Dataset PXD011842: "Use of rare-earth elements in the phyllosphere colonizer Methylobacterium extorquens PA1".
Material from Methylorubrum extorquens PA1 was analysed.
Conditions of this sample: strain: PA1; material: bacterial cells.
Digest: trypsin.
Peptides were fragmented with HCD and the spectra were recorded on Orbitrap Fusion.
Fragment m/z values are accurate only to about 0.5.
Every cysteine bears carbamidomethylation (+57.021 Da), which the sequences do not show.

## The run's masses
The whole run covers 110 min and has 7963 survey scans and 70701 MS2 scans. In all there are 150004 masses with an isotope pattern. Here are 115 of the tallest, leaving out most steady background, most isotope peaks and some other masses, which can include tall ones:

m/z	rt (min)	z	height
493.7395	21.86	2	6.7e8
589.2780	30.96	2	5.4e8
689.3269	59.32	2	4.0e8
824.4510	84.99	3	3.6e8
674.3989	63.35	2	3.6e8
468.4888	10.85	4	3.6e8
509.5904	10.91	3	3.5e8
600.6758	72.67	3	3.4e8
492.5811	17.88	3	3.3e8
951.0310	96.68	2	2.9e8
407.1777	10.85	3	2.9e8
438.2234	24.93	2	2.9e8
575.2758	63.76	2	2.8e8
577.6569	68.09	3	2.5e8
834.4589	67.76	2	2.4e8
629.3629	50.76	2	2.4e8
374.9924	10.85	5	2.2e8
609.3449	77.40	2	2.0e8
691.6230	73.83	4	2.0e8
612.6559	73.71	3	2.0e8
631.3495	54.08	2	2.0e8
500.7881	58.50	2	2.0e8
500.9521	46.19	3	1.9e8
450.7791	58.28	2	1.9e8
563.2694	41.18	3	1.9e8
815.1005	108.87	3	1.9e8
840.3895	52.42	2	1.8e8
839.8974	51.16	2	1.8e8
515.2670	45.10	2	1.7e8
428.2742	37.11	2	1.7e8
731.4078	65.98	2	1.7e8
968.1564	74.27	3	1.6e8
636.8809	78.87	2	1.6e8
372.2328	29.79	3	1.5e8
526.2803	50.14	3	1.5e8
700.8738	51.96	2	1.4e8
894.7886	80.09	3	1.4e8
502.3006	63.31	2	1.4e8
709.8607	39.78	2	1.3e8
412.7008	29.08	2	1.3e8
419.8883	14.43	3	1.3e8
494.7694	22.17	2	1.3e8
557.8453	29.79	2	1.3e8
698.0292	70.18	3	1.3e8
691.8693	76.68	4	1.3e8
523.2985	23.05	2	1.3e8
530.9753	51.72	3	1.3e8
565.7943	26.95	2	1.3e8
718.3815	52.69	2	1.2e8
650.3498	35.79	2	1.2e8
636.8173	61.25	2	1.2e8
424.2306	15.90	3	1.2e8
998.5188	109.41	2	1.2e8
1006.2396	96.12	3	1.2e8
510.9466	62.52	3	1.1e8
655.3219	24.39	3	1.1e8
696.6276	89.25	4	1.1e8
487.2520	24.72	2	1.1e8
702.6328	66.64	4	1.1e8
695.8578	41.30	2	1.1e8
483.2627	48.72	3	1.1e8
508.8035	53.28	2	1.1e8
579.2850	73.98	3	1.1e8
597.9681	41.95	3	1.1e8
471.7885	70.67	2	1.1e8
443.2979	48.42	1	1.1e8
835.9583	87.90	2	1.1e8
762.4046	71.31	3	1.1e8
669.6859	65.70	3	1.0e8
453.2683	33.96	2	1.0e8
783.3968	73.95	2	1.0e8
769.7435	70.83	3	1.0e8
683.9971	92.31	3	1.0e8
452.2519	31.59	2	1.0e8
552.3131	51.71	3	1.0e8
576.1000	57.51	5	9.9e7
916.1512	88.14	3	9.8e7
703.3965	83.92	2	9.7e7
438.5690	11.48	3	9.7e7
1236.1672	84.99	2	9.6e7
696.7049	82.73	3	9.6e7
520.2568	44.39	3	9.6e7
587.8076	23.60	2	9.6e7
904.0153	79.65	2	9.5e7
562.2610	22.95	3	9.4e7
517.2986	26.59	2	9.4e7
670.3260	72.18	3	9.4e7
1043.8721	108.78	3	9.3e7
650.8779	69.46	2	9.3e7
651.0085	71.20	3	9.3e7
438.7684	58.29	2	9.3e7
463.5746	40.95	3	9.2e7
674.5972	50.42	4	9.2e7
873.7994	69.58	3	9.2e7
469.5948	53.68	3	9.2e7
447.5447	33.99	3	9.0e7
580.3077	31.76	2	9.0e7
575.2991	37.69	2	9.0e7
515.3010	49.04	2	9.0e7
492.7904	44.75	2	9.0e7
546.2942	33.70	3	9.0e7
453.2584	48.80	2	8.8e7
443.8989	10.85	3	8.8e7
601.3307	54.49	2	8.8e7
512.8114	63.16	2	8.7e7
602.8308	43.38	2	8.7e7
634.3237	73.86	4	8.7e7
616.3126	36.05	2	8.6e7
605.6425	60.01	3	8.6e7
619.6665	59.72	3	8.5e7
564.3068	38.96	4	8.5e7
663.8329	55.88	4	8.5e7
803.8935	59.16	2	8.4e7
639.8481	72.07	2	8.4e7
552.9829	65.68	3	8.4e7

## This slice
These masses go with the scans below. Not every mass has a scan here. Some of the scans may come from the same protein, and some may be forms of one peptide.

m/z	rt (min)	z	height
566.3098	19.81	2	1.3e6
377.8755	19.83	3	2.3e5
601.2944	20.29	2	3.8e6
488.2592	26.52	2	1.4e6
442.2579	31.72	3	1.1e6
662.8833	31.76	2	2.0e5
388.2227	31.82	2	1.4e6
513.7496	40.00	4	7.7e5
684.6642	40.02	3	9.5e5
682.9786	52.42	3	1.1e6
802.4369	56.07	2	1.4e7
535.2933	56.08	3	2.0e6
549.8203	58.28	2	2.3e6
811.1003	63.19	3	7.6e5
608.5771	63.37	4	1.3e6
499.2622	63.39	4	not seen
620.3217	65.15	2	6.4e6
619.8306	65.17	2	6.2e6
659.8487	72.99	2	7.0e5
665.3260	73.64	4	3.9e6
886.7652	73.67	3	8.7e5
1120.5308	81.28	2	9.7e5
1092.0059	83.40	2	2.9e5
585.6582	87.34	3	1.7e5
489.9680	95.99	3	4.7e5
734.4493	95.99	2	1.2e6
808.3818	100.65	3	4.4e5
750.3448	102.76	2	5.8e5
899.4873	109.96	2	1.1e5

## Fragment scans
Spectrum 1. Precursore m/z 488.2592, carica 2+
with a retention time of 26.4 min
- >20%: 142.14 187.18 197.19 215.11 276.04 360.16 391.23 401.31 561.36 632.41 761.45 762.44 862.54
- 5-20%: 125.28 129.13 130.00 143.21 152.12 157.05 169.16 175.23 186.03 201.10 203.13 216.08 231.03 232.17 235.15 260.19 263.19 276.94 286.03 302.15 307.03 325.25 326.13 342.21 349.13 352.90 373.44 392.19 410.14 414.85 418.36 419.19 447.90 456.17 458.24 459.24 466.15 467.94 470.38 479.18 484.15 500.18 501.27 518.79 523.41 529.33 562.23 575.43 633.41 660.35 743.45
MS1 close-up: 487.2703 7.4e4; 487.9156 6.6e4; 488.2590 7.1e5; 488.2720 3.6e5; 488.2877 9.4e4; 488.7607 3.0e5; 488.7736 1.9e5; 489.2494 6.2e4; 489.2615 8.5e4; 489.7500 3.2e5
Match: LTEAGIDTR 99%
Annotation: 175.23: y1; 187.18: a2; 197.19: b2-H2O; 215.11: b2; 276.04: y2; 326.13: b3-H2O; 391.23: y3; 479.18: precursor-H2O(2+); 561.36: y5; 562.23: y5 isotope; 632.41: y6; 633.41: y6 isotope; 743.45: y7-H2O; 761.45: y7; 762.44: y7 isotope; 862.54: y8

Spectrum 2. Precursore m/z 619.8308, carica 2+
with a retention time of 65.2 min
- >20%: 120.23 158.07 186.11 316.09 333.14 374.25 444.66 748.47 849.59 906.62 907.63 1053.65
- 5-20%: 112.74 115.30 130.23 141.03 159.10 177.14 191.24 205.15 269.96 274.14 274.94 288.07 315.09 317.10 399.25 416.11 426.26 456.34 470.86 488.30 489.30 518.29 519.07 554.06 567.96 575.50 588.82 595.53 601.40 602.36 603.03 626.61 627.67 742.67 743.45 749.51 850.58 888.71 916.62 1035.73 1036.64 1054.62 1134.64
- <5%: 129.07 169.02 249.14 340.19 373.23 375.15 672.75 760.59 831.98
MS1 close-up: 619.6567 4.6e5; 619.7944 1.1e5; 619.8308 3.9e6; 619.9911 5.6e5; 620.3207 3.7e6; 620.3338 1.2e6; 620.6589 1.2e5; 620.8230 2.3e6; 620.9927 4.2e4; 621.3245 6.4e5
Match: NAFGTFLNGAVK 99%
Annotation: 120.23: immonium F; 129.07: y1-H2O; 158.07: a2; 169.02: b2-NH3; 186.11: b2; 315.09: b3-H2O; 316.09: b3-NH3; 333.14: b3; 373.23: b4-NH3; 374.25: y4; 375.15: y4 isotope; 488.30: y5; 518.29: y10-H2O(2+); 554.06: y11-H2O(2+); 601.40: y6; 748.47: y7; 749.51: y7 isotope; 849.59: y8; 850.58: y8 isotope; 906.62: y9; 1036.64: y10-NH3; 1053.65: y10; 1054.62: y10 isotope

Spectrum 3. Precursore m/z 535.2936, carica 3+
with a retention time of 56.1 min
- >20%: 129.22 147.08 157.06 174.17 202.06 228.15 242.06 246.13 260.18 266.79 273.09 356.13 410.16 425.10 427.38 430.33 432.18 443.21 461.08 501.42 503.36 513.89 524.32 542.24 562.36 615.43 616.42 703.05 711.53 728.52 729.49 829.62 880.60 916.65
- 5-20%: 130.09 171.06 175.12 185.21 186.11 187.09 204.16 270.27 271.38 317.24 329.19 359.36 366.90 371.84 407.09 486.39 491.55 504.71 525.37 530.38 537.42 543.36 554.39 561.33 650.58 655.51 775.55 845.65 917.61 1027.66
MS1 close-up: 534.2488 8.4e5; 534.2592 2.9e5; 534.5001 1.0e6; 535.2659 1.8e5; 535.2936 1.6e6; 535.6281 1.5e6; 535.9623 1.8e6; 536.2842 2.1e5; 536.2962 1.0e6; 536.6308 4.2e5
Match: NSASTVQSTLNAAVLK 99%
Annotation: 129.22: y1-H2O; 147.08: y1; 174.17: a2; 202.06: b2; 260.18: y2; 273.09: b3; 359.36: y3; 430.33: y4; 443.21: b5-H2O; 461.08: b5; 486.39: b10-H2O(2+); 501.42: y5; 542.24: b6-H2O; 615.43: y6; 616.42: y6 isotope; 711.53: y7-NH3; 728.52: y7; 775.55: b8; 829.62: y8; 916.65: y9; 917.61: y9 isotope

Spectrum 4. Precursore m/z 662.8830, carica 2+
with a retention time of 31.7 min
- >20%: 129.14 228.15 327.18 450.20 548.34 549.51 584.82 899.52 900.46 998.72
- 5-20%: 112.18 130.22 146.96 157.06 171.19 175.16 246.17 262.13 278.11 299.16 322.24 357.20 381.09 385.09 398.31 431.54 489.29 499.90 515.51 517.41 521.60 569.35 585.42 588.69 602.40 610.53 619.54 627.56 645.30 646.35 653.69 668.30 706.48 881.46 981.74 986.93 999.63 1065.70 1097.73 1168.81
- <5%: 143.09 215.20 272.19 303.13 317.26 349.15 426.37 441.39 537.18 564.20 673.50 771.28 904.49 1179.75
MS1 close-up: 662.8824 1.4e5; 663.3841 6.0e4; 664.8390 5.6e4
Match: GVAVVPERAEGIK 99%
Annotation: 129.14: a2 or y1-H2O; 146.96: y1; 157.06: b2; 228.15: b3; 299.16: a4 or y3-H2O; 317.26: y3; 327.18: b4; 398.31: a5; 426.37: b5; 450.20: y8(2+); 499.90: y9(2+); 517.41: y5; 584.82: y11(2+); 673.50: y6; 881.46: y8-H2O; 899.52: y8; 900.46: y8 isotope; 998.72: y9; 999.63: y9 isotope; 1065.70: b11; 1097.73: y10; 1168.81: y11

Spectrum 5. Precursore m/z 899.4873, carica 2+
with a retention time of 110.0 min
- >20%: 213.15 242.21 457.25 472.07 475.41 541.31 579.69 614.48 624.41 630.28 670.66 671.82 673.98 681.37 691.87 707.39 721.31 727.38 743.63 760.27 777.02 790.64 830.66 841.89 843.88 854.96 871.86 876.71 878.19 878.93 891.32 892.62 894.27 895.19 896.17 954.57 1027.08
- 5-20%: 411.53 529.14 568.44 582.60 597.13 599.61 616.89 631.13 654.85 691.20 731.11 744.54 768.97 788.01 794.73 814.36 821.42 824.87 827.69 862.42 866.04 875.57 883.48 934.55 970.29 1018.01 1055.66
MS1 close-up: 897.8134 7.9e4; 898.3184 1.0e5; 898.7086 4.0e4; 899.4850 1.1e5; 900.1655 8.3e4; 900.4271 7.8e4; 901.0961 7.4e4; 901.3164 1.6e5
Match: [Carbamyl]-VVIWTTTPWTLPANR 40%
Annotation: 242.21: b2; 457.25: y4; 541.31: b4; 624.41: b5-H2O; 743.63: b6; 744.54: b6 isotope; 954.57: y8; 1055.66: y9

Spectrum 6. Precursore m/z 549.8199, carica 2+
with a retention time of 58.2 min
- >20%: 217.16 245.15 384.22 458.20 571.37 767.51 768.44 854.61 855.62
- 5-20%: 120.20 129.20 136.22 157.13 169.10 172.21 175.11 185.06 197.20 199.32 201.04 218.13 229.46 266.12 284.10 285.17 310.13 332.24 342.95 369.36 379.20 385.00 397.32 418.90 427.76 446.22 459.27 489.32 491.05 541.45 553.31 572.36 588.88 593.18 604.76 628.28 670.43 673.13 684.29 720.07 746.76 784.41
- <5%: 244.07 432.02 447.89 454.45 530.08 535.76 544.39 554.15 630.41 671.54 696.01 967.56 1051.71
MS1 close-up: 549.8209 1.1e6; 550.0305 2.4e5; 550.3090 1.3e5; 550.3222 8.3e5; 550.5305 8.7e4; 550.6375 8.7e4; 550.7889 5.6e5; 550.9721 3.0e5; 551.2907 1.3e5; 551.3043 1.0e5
Match: MISPVLPVSR 99%
Annotation: 157.13: y1-H2O; 175.11: y1; 217.16: a2; 244.07: y2-H2O; 245.15: b2; 332.24: b3; 384.22: y7(2+); 418.90: y8-H2O(2+); 427.76: y8(2+); 458.20: y4; 459.27: y4 isotope; 553.31: y5-H2O; 571.37: y5; 572.36: y5 isotope; 670.43: y6; 671.54: y6 isotope; 767.51: y7; 768.44: y7 isotope; 854.61: y8; 855.62: y8 isotope; 967.56: y9

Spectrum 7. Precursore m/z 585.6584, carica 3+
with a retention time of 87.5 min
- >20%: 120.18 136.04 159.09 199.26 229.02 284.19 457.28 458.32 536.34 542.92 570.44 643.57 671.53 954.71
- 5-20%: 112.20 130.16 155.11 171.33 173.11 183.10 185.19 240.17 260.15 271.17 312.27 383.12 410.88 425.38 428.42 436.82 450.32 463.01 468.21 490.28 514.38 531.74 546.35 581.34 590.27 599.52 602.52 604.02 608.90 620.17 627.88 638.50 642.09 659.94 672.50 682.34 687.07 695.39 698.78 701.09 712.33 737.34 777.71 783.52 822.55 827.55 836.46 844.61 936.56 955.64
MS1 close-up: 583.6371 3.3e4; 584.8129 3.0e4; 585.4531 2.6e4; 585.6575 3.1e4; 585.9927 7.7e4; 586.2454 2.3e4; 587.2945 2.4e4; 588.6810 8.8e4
Match: VVIWTTTPWTLPANR 99%
Annotation: 159.09: immonium W; 171.33: a2; 199.26: b2; 284.19: a3; 312.27: b3; 457.28: y4; 458.32: y4 isotope; 542.92: b9(2+); 570.44: y5; 581.34: b5-H2O; 599.52: b5; 671.53: y6; 672.50: y6 isotope; 698.78: b12(2+); 954.71: y8; 955.64: y8 isotope

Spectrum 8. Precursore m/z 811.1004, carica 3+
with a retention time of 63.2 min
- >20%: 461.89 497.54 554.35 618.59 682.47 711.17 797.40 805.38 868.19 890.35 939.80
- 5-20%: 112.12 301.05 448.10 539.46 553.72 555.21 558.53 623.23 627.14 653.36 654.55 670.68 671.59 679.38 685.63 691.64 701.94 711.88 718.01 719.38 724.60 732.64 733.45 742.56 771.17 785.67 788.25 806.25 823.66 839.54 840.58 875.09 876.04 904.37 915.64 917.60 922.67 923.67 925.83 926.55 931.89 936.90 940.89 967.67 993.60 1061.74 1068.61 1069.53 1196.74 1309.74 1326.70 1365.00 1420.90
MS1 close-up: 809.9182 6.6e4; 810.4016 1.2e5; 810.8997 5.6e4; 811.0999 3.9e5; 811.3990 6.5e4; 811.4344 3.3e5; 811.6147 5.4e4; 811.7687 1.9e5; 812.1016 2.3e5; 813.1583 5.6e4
Match: TLRETALHAIEQTQWVPPQGR 99%
Annotation: 461.89: b8(2+); 497.54: b9(2+); 554.35: y5; 555.21: y5 isotope; 618.59: b11(2+); 653.36: y6; 682.47: b12(2+); 691.64: b18(3+); 711.17: y12-H2O(2+); 785.67: b7; 788.25: b14-H2O(2+); 797.40: b14(2+); 805.38: precursor-H2O(3+); 839.54: y7; 840.58: y7 isotope; 890.35: b15(2+); 922.67: b8; 939.80: b16(2+); 967.67: y8; 993.60: b9; 1068.61: y9; 1196.74: y10; 1420.90: y12-H2O

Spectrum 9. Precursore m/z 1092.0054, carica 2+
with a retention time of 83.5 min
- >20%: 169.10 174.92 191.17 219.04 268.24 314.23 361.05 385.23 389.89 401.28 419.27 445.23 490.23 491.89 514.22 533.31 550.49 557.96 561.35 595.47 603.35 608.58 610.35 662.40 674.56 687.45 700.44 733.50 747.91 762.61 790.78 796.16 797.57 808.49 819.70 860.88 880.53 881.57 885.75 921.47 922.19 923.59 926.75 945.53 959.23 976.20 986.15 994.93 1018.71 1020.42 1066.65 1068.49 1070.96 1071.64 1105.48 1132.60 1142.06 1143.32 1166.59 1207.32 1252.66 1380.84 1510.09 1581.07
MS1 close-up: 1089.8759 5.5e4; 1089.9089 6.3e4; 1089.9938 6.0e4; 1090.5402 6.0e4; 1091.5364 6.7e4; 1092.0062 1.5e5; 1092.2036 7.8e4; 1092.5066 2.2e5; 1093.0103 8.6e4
Match: IAEAFAAEGADAWFAEGATER 99%
Annotation: 174.92: y1; 314.23: b3; 385.23: b4; 533.31: y5; 603.35: b6; 662.40: y6; 674.56: b7; 733.50: y7; 880.53: y8; 881.57: y8 isotope; 1066.65: y9; 1252.66: y11; 1380.84: y13; 1510.09: y14; 1581.07: y15

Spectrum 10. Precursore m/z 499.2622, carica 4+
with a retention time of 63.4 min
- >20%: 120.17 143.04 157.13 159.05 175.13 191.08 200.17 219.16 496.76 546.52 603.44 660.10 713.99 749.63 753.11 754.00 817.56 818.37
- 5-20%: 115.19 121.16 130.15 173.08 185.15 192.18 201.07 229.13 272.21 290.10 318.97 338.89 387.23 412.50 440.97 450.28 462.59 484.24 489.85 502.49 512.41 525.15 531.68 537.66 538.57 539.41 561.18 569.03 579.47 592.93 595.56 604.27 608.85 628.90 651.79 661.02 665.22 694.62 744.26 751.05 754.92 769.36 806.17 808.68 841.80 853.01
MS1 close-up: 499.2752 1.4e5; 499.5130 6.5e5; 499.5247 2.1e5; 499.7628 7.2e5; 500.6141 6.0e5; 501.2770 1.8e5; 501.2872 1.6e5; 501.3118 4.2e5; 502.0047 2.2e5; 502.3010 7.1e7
Match: AFAAEWLNIQRDEFKR 99%
Annotation: 120.17: immonium F; 157.13: y1-H2O; 159.05: immonium W; 175.13: y1; 191.08: a2; 219.16: b2; 272.21: b3-H2O; 290.10: b3; 450.28: y3; 489.85: y7(2+); 502.49: y11(3+); 546.52: y8(2+); 579.47: y4; 603.44: y9(2+); 660.10: y10(2+); 753.11: y11(2+); 817.56: y12(2+); 853.01: y13(2+)

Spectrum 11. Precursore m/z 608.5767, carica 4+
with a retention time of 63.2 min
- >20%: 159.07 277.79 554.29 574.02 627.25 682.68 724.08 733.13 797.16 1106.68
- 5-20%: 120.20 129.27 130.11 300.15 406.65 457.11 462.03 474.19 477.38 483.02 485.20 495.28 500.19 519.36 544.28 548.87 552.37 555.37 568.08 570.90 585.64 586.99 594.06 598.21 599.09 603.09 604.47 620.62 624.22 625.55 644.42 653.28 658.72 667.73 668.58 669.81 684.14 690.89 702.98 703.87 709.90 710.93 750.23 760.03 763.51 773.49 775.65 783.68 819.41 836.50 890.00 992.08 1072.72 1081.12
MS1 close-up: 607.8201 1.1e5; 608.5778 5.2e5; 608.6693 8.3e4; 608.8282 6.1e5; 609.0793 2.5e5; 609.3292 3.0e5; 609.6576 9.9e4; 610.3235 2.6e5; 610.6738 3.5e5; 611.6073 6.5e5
The same neutral mass as scan 8, at another charge and at about the same time. Shared peaks include that scan's b12(2+), b14(2+), b15(2+), y5 and y6.
Match: TLRETALHAIEQTQWVPPQGR 99%
Annotation: 159.07: immonium W; 277.79: y5(2+); 457.11: y4; 500.19: b4; 554.29: y5; 555.37: y5 isotope; 599.09: y10(2+); 653.28: y6; 682.68: b12(2+); 724.08: b13-H2O(2+); 733.13: b13(2+); 797.16: b14(2+); 890.00: b15(2+); 1106.68: b10

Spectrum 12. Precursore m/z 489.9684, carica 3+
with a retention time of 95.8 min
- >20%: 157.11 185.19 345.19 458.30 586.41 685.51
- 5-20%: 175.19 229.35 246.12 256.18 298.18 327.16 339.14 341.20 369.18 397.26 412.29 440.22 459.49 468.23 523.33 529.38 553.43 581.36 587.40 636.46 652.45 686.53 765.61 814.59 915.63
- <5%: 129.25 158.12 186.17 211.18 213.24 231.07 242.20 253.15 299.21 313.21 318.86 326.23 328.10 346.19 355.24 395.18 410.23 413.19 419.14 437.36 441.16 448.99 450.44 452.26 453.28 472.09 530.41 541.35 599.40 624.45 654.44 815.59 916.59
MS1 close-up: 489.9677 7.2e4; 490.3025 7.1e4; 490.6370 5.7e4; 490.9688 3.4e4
Match: ALIAALTEVGALVAR 99%
Annotation: 157.11: a2 or y1-H2O; 175.19: y1; 185.19: b2; 246.12: y2; 298.18: b3; 327.16: y3-H2O; 345.19: y3; 369.18: b4; 440.22: b5; 441.16: b5 isotope; 458.30: y4 or y9(2+); 529.38: y5; 530.41: y5 isotope; 553.43: b6; 586.41: y6; 587.40: y6 isotope; 654.44: b7; 685.51: y7; 686.53: y7 isotope; 814.59: y8; 815.59: y8 isotope; 915.63: y9; 916.59: y9 isotope

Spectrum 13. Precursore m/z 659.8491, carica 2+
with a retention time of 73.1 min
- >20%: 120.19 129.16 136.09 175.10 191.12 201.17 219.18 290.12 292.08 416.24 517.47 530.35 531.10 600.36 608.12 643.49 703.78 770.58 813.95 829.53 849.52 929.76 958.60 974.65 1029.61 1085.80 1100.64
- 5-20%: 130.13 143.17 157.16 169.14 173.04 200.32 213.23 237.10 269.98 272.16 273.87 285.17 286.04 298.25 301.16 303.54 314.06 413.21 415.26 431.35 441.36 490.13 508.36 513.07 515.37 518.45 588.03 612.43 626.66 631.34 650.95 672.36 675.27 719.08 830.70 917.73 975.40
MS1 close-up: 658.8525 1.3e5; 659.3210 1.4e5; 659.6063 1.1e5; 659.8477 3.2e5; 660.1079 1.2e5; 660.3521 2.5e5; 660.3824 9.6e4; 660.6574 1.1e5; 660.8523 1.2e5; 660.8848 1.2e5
Relative to scan 10, this peptide measures about 675.34 Da lighter. Shared peaks include that scan's b2, b3 and y1. Shifted by that mass, divided by the ion's charge: that scan's y11(2+) to 415.26 (y6(2+) here), y13(2+) to 515.37 (y8(2+) here).
Match: AFAAEWLNIQR 99%
Annotation: 120.19: immonium F; 157.16: y1-H2O; 175.10: y1; 191.12: a2; 201.17: b2-H2O; 219.18: b2; 272.16: b3-H2O; 285.17: y2-H2O; 290.12: b3; 415.26: y6(2+); 416.24: y3; 490.13: b5; 515.37: y8(2+); 530.35: y4; 643.49: y5; 650.95: precursor-H2O(2+); 829.53: y6; 830.70: y6 isotope; 958.60: y7; 1029.61: y8; 1100.64: y9

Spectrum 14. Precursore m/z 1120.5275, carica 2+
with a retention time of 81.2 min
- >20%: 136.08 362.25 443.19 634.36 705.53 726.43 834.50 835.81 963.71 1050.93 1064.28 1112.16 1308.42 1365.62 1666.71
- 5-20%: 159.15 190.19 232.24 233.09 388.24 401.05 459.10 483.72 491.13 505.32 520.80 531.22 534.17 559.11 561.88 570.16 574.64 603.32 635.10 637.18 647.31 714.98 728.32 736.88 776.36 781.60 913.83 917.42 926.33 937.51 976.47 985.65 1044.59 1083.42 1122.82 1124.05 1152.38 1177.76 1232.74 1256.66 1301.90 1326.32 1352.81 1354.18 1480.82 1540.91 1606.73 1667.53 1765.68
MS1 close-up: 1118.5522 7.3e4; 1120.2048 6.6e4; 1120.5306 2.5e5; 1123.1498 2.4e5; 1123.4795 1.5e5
Match: IPYTVDADGMLTEEAPGFTGR 99%
Annotation: 136.08: immonium Y; 232.24: y2; 634.36: y6; 705.53: y7; 776.36: y15(2+); 834.50: y8; 963.71: y9; 1064.28: y10 or y20(2+); 1177.76: y11; 1308.42: y12; 1365.62: y13; 1480.82: y14; 1606.73: b15; 1666.71: y16; 1667.53: y16 isotope; 1765.68: y17

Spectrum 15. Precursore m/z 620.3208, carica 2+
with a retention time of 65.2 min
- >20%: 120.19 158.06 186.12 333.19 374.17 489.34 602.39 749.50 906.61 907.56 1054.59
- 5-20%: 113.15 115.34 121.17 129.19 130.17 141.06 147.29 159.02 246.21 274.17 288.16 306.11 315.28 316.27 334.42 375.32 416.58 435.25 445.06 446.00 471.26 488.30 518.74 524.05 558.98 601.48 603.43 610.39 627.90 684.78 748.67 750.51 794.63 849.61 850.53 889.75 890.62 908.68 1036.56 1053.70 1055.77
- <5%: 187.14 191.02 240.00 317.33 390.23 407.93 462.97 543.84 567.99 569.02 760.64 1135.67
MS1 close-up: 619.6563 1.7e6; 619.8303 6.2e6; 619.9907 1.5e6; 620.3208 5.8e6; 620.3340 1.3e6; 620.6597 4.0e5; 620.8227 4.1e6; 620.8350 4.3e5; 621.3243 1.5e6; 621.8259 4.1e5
Against scan 2, this peptide measures about 0.98 Da heavier. Shared peaks include scan 2's b2, b3 and y4.
Match: NAFGTFLN[Deamidated]GAVK 98%
Annotation: 120.19: immonium F; 129.19: y1-H2O; 147.29: y1; 158.06: a2; 186.12: b2; 246.21: y2; 315.28: b3-H2O; 333.19: b3; 374.17: y4; 390.23: b4; 471.26: y5-H2O; 489.34: y5; 602.39: y6; 603.43: y6 isotope; 610.39: a6; 749.50: y7; 750.51: y7 isotope; 850.53: y8; 907.56: y9; 908.68: y9 isotope; 1036.56: y10-H2O; 1054.59: y10; 1055.77: y10 isotope

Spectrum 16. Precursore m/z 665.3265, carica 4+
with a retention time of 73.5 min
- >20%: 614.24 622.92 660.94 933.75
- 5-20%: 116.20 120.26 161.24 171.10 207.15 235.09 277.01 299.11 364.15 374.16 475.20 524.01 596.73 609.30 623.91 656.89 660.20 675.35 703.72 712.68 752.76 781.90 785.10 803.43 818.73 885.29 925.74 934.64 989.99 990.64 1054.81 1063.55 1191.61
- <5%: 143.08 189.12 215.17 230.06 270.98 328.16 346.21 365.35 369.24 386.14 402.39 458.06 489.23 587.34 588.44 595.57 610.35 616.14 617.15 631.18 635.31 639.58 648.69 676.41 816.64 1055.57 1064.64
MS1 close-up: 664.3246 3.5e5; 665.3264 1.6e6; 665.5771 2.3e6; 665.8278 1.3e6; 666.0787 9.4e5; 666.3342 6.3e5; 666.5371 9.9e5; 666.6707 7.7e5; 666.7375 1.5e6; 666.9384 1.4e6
Match: STQSFEIPAEFREFADKSVDQAR 99%
Annotation: 120.26: immonium F; 161.24: a2; 171.10: b2-H2O; 189.12: b2; 299.11: b3-H2O; 374.16: y3; 386.14: b4-H2O; 402.39: y7(2+); 489.23: y4; 588.44: y5; 622.92: y16(3+); 660.94: precursor-H2O(4+); 675.35: y6; 676.41: y6 isotope; 785.10: y13(2+); 803.43: y7; 885.29: y15(2+); 933.75: y16(2+); 989.99: y17(2+); 1054.81: y18(2+)

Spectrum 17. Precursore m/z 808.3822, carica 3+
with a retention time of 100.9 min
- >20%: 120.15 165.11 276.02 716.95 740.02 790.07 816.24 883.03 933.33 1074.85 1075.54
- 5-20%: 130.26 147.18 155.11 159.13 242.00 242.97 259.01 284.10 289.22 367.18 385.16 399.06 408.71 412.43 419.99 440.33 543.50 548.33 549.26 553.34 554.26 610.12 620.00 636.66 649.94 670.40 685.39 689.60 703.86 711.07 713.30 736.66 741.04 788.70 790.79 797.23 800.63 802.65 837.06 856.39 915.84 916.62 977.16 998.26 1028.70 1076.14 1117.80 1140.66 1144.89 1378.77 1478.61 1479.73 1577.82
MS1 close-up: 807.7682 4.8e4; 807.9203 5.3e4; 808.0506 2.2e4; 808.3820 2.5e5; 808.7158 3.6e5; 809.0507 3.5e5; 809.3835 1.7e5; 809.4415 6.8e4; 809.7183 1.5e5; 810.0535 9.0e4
Match: FQPGETWVTFSDLVMHGAMGGR 99%
Annotation: 120.15: immonium F; 159.13: immonium W; 276.02: b2; 289.22: y3; 408.71: y8(2+); 548.33: y6; 685.39: y7; 689.60: y13(2+) or b12-H2O(2+); 716.95: y20(3+); 740.02: y14(2+); 802.65: precursor-H2O(3+); 933.33: y17(2+); 1028.70: y10; 1074.85: y20(2+); 1478.61: y14; 1577.82: y15

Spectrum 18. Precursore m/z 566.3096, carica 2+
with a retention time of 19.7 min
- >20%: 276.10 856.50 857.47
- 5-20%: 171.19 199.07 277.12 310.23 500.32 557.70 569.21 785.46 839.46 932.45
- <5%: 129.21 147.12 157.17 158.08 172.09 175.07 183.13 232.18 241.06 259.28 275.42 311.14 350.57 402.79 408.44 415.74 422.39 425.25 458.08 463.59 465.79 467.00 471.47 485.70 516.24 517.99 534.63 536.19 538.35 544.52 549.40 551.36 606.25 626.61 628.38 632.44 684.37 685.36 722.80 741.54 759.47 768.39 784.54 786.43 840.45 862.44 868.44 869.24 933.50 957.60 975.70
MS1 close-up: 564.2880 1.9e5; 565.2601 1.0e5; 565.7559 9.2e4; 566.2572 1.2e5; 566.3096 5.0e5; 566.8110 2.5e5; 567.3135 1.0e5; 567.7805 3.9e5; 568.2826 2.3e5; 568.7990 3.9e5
Relative to scan 1, this peptide measures about 156.10 Da heavier. The peaks in common include scan 1's y1, y2 and y6.
Match: RLTEAGIDTR 99%
Annotation: 129.21: a1; 157.17: y1-H2O; 175.07: y1; 276.10: y2; 500.32: b4; 628.38: b6; 632.44: y6; 741.54: b7; 839.46: b8-NH3; 856.50: b8; 857.47: b8 isotope; 975.70: y9

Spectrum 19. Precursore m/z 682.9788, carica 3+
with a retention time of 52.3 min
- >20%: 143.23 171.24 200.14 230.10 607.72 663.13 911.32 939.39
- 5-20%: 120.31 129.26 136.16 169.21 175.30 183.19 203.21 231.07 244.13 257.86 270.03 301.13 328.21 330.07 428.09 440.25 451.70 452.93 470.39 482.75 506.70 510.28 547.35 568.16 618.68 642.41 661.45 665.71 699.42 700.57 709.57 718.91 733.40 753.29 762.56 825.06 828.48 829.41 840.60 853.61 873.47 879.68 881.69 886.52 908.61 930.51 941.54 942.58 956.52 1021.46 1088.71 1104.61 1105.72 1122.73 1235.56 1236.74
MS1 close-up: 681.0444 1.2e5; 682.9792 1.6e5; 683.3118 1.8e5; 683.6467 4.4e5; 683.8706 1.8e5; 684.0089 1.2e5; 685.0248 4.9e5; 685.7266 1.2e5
Match: AVDGGPDTVMYLEGSDQHR 99%
Annotation: 136.16: immonium Y; 143.23: a2; 171.24: b2; 175.30: y1; 440.25: y3; 618.68: y10(2+); 642.41: y5; 699.42: y6; 828.48: y7; 829.41: y7 isotope; 881.69: y16(2+); 941.54: y8; 942.58: y8 isotope; 1104.61: y9; 1235.56: y10

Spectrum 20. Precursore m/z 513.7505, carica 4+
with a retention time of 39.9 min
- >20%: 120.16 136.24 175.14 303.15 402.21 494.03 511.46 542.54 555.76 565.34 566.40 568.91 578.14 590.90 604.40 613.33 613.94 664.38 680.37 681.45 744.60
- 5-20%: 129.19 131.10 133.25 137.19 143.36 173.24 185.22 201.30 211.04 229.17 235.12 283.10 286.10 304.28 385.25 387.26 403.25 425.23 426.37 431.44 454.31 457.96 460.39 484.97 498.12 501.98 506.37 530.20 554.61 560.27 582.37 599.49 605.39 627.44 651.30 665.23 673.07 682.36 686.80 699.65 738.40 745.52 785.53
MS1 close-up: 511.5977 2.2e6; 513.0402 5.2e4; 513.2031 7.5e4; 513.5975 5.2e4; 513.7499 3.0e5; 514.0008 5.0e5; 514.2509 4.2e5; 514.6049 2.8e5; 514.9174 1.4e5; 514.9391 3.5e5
Match: SLDHTKTNADAAFDYVQR 99%
Annotation: 120.16: immonium F; 136.24: immonium Y; 175.14: y1; 303.15: y2; 385.25: y3-NH3; 402.21: y3; 403.25: y3 isotope; 425.23: a4; 484.97: b9(2+); 542.54: b10(2+) or y9(2+); 565.34: y4; 568.91: b11-H2O(2+); 604.40: b12-H2O(2+); 613.33: b12(2+); 664.38: b6-H2O; 680.37: y5; 686.80: b13(2+); 744.60: b14(2+)

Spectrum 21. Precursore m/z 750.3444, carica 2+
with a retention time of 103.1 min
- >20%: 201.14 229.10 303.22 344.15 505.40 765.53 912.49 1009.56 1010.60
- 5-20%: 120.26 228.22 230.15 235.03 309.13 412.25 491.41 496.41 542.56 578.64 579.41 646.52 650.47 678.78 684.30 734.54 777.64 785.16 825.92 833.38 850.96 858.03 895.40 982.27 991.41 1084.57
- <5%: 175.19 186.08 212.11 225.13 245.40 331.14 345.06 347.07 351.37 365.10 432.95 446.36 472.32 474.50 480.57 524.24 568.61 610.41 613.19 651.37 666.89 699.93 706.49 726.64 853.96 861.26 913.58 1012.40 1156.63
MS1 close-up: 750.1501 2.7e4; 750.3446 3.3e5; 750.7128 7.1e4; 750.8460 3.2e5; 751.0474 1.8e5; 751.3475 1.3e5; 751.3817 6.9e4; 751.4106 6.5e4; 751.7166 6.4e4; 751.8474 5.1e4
Match: DLDFPFDAFEQR 99%
Annotation: 120.26: immonium F; 175.19: y1; 201.14: a2; 229.10: b2; 303.22: y2; 344.15: b3; 491.41: b4; 505.40: y8(2+); 579.41: y4; 650.47: y5; 651.37: y5 isotope; 765.53: y6; 895.40: y7-NH3; 912.49: y7; 913.58: y7 isotope; 991.41: y8-H2O; 1009.56: y8; 1010.60: y8 isotope; 1156.63: y9

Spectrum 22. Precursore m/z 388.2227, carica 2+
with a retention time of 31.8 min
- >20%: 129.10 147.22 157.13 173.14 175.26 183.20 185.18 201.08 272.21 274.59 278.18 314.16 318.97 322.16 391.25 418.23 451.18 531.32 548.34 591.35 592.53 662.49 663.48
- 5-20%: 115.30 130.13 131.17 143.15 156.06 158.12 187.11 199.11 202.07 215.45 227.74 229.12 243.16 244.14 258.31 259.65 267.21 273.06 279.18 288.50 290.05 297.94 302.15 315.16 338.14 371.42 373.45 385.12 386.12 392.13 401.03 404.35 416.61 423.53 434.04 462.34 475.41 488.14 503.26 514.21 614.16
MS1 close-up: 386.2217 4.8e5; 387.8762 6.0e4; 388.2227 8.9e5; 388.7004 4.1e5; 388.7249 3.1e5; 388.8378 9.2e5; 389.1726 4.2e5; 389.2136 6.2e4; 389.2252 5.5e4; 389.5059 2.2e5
Match: IAAELMK 95%
Annotation: 129.10: y1-H2O; 147.22: y1; 157.13: a2; 185.18: b2; 278.18: y2; 391.25: y3; 392.13: y3 isotope; 503.26: y4-NH3; 591.35: y5; 592.53: y5 isotope; 662.49: y6; 663.48: y6 isotope

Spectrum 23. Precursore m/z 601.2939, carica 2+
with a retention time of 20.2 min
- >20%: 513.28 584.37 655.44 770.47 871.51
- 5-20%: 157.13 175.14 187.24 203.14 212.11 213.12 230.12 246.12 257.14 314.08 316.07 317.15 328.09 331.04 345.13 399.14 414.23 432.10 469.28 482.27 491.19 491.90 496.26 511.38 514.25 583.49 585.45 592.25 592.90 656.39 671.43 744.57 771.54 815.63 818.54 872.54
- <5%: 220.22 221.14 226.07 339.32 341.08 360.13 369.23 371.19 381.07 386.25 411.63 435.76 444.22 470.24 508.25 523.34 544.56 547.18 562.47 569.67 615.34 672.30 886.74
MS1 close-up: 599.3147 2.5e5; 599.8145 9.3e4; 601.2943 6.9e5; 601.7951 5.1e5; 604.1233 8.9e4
Match: SDQTDAAPVAAR 99%
Annotation: 157.13: y1-H2O; 175.14: y1; 203.14: b2; 246.12: y2; 314.08: b3-NH3; 317.15: y3; 331.04: b3; 414.23: b4-H2O; 432.10: b4; 496.26: y5-NH3; 513.28: y5; 514.25: y5 isotope; 547.18: b5; 584.37: y6; 585.45: y6 isotope; 592.25: precursor-H2O(2+); 655.44: y7; 656.39: y7 isotope; 770.47: y8; 771.54: y8 isotope; 871.51: y9; 872.54: y9 isotope

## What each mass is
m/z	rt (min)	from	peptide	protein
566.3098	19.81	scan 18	RLTEAGIDTR	ileS
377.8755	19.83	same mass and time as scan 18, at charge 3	RLTEAGIDTR	ileS
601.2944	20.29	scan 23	SDQTDAAPVAAR	ileS
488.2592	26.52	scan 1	LTEAGIDTR	ileS
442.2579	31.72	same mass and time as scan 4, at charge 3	GVAVVPERAEGIK	ileS
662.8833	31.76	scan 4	GVAVVPERAEGIK	ileS
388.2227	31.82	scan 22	IAAELMK	ileS
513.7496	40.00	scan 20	SLDHTKTNADAAFDYVQR	Phasin (A0AAX3WLM2)
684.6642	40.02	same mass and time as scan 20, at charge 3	SLDHTKTNADAAFDYVQR	Phasin (A0AAX3WLM2)
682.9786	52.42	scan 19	AVDGGPDTVMYLEGSDQHR	ileS
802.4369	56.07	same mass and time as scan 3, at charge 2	NSASTVQSTLNAAVLK	Phasin (A0AAX3WLM2)
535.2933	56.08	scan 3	NSASTVQSTLNAAVLK	Phasin (A0AAX3WLM2)
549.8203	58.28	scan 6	MISPVLPVSR	3-deoxy-D-manno-oct-2-ulosonic acid (Kdo) hydroxylase (A0A2N9AJ37)
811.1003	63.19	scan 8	TLRETALHAIEQTQWVPPQGR	ileS
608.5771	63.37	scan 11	TLRETALHAIEQTQWVPPQGR	ileS
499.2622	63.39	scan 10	AFAAEWLNIQRDEFKR	ileS
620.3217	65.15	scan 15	NAFGTFLN[Deamidated]GAVK	Phasin (A0AAX3WLM2)
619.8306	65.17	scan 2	NAFGTFLNGAVK	Phasin (A0AAX3WLM2)
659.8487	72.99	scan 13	AFAAEWLNIQR	ileS
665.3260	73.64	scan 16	STQSFEIPAEFREFADKSVDQAR	Phasin (A0AAX3WLM2)
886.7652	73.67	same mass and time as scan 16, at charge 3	STQSFEIPAEFREFADKSVDQAR	Phasin (A0AAX3WLM2)
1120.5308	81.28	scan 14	IPYTVDADGMLTEEAPGFTGR	ileS
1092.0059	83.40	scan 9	IAEAFAAEGADAWFAEGATER	a variant or close relative of ileS
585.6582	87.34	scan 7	VVIWTTTPWTLPANR	ileS
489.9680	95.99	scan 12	ALIAALTEVGALVAR	ileS
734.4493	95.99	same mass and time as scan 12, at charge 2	ALIAALTEVGALVAR	ileS
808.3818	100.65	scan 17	FQPGETWVTFSDLVMHGAMGGR	3-deoxy-D-manno-oct-2-ulosonic acid (Kdo) hydroxylase (A0A2N9AJ37)
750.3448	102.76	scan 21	DLDFPFDAFEQR	3-deoxy-D-manno-oct-2-ulosonic acid (Kdo) hydroxylase (A0A2N9AJ37)
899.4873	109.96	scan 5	[Carbamyl]-VVIWTTTPWTLPANR (only a guess)	ileS, if the peptide is right

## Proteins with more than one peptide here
- Scans 1, 4, 7, 8, 9, 10, 11, 12, 13, 14, 18, 19, 22 and 23: 13 peptides of Isoleucine--tRNA ligase (ileS, A0A2N9AS43, Methylorubrum extorquens) or of its close relatives. Scan 5 may belong here too.
- Scans 2, 3, 15, 16 and 20: 4 peptides of Phasin (KEC54_12575, A0AAX3WLM2, Methylorubrum extorquens). These scans cover residues 2-36 and 43-76 of its 118 residues.
- Scans 6, 17 and 21: 3 peptides of 3-deoxy-D-manno-oct-2-ulosonic acid (Kdo) hydroxylase (TK0001_0757, A0A2N9AJ37, Methylorubrum extorquens). These scans cover residues 29-38, 62-73 and 261-282 of its 317 residues.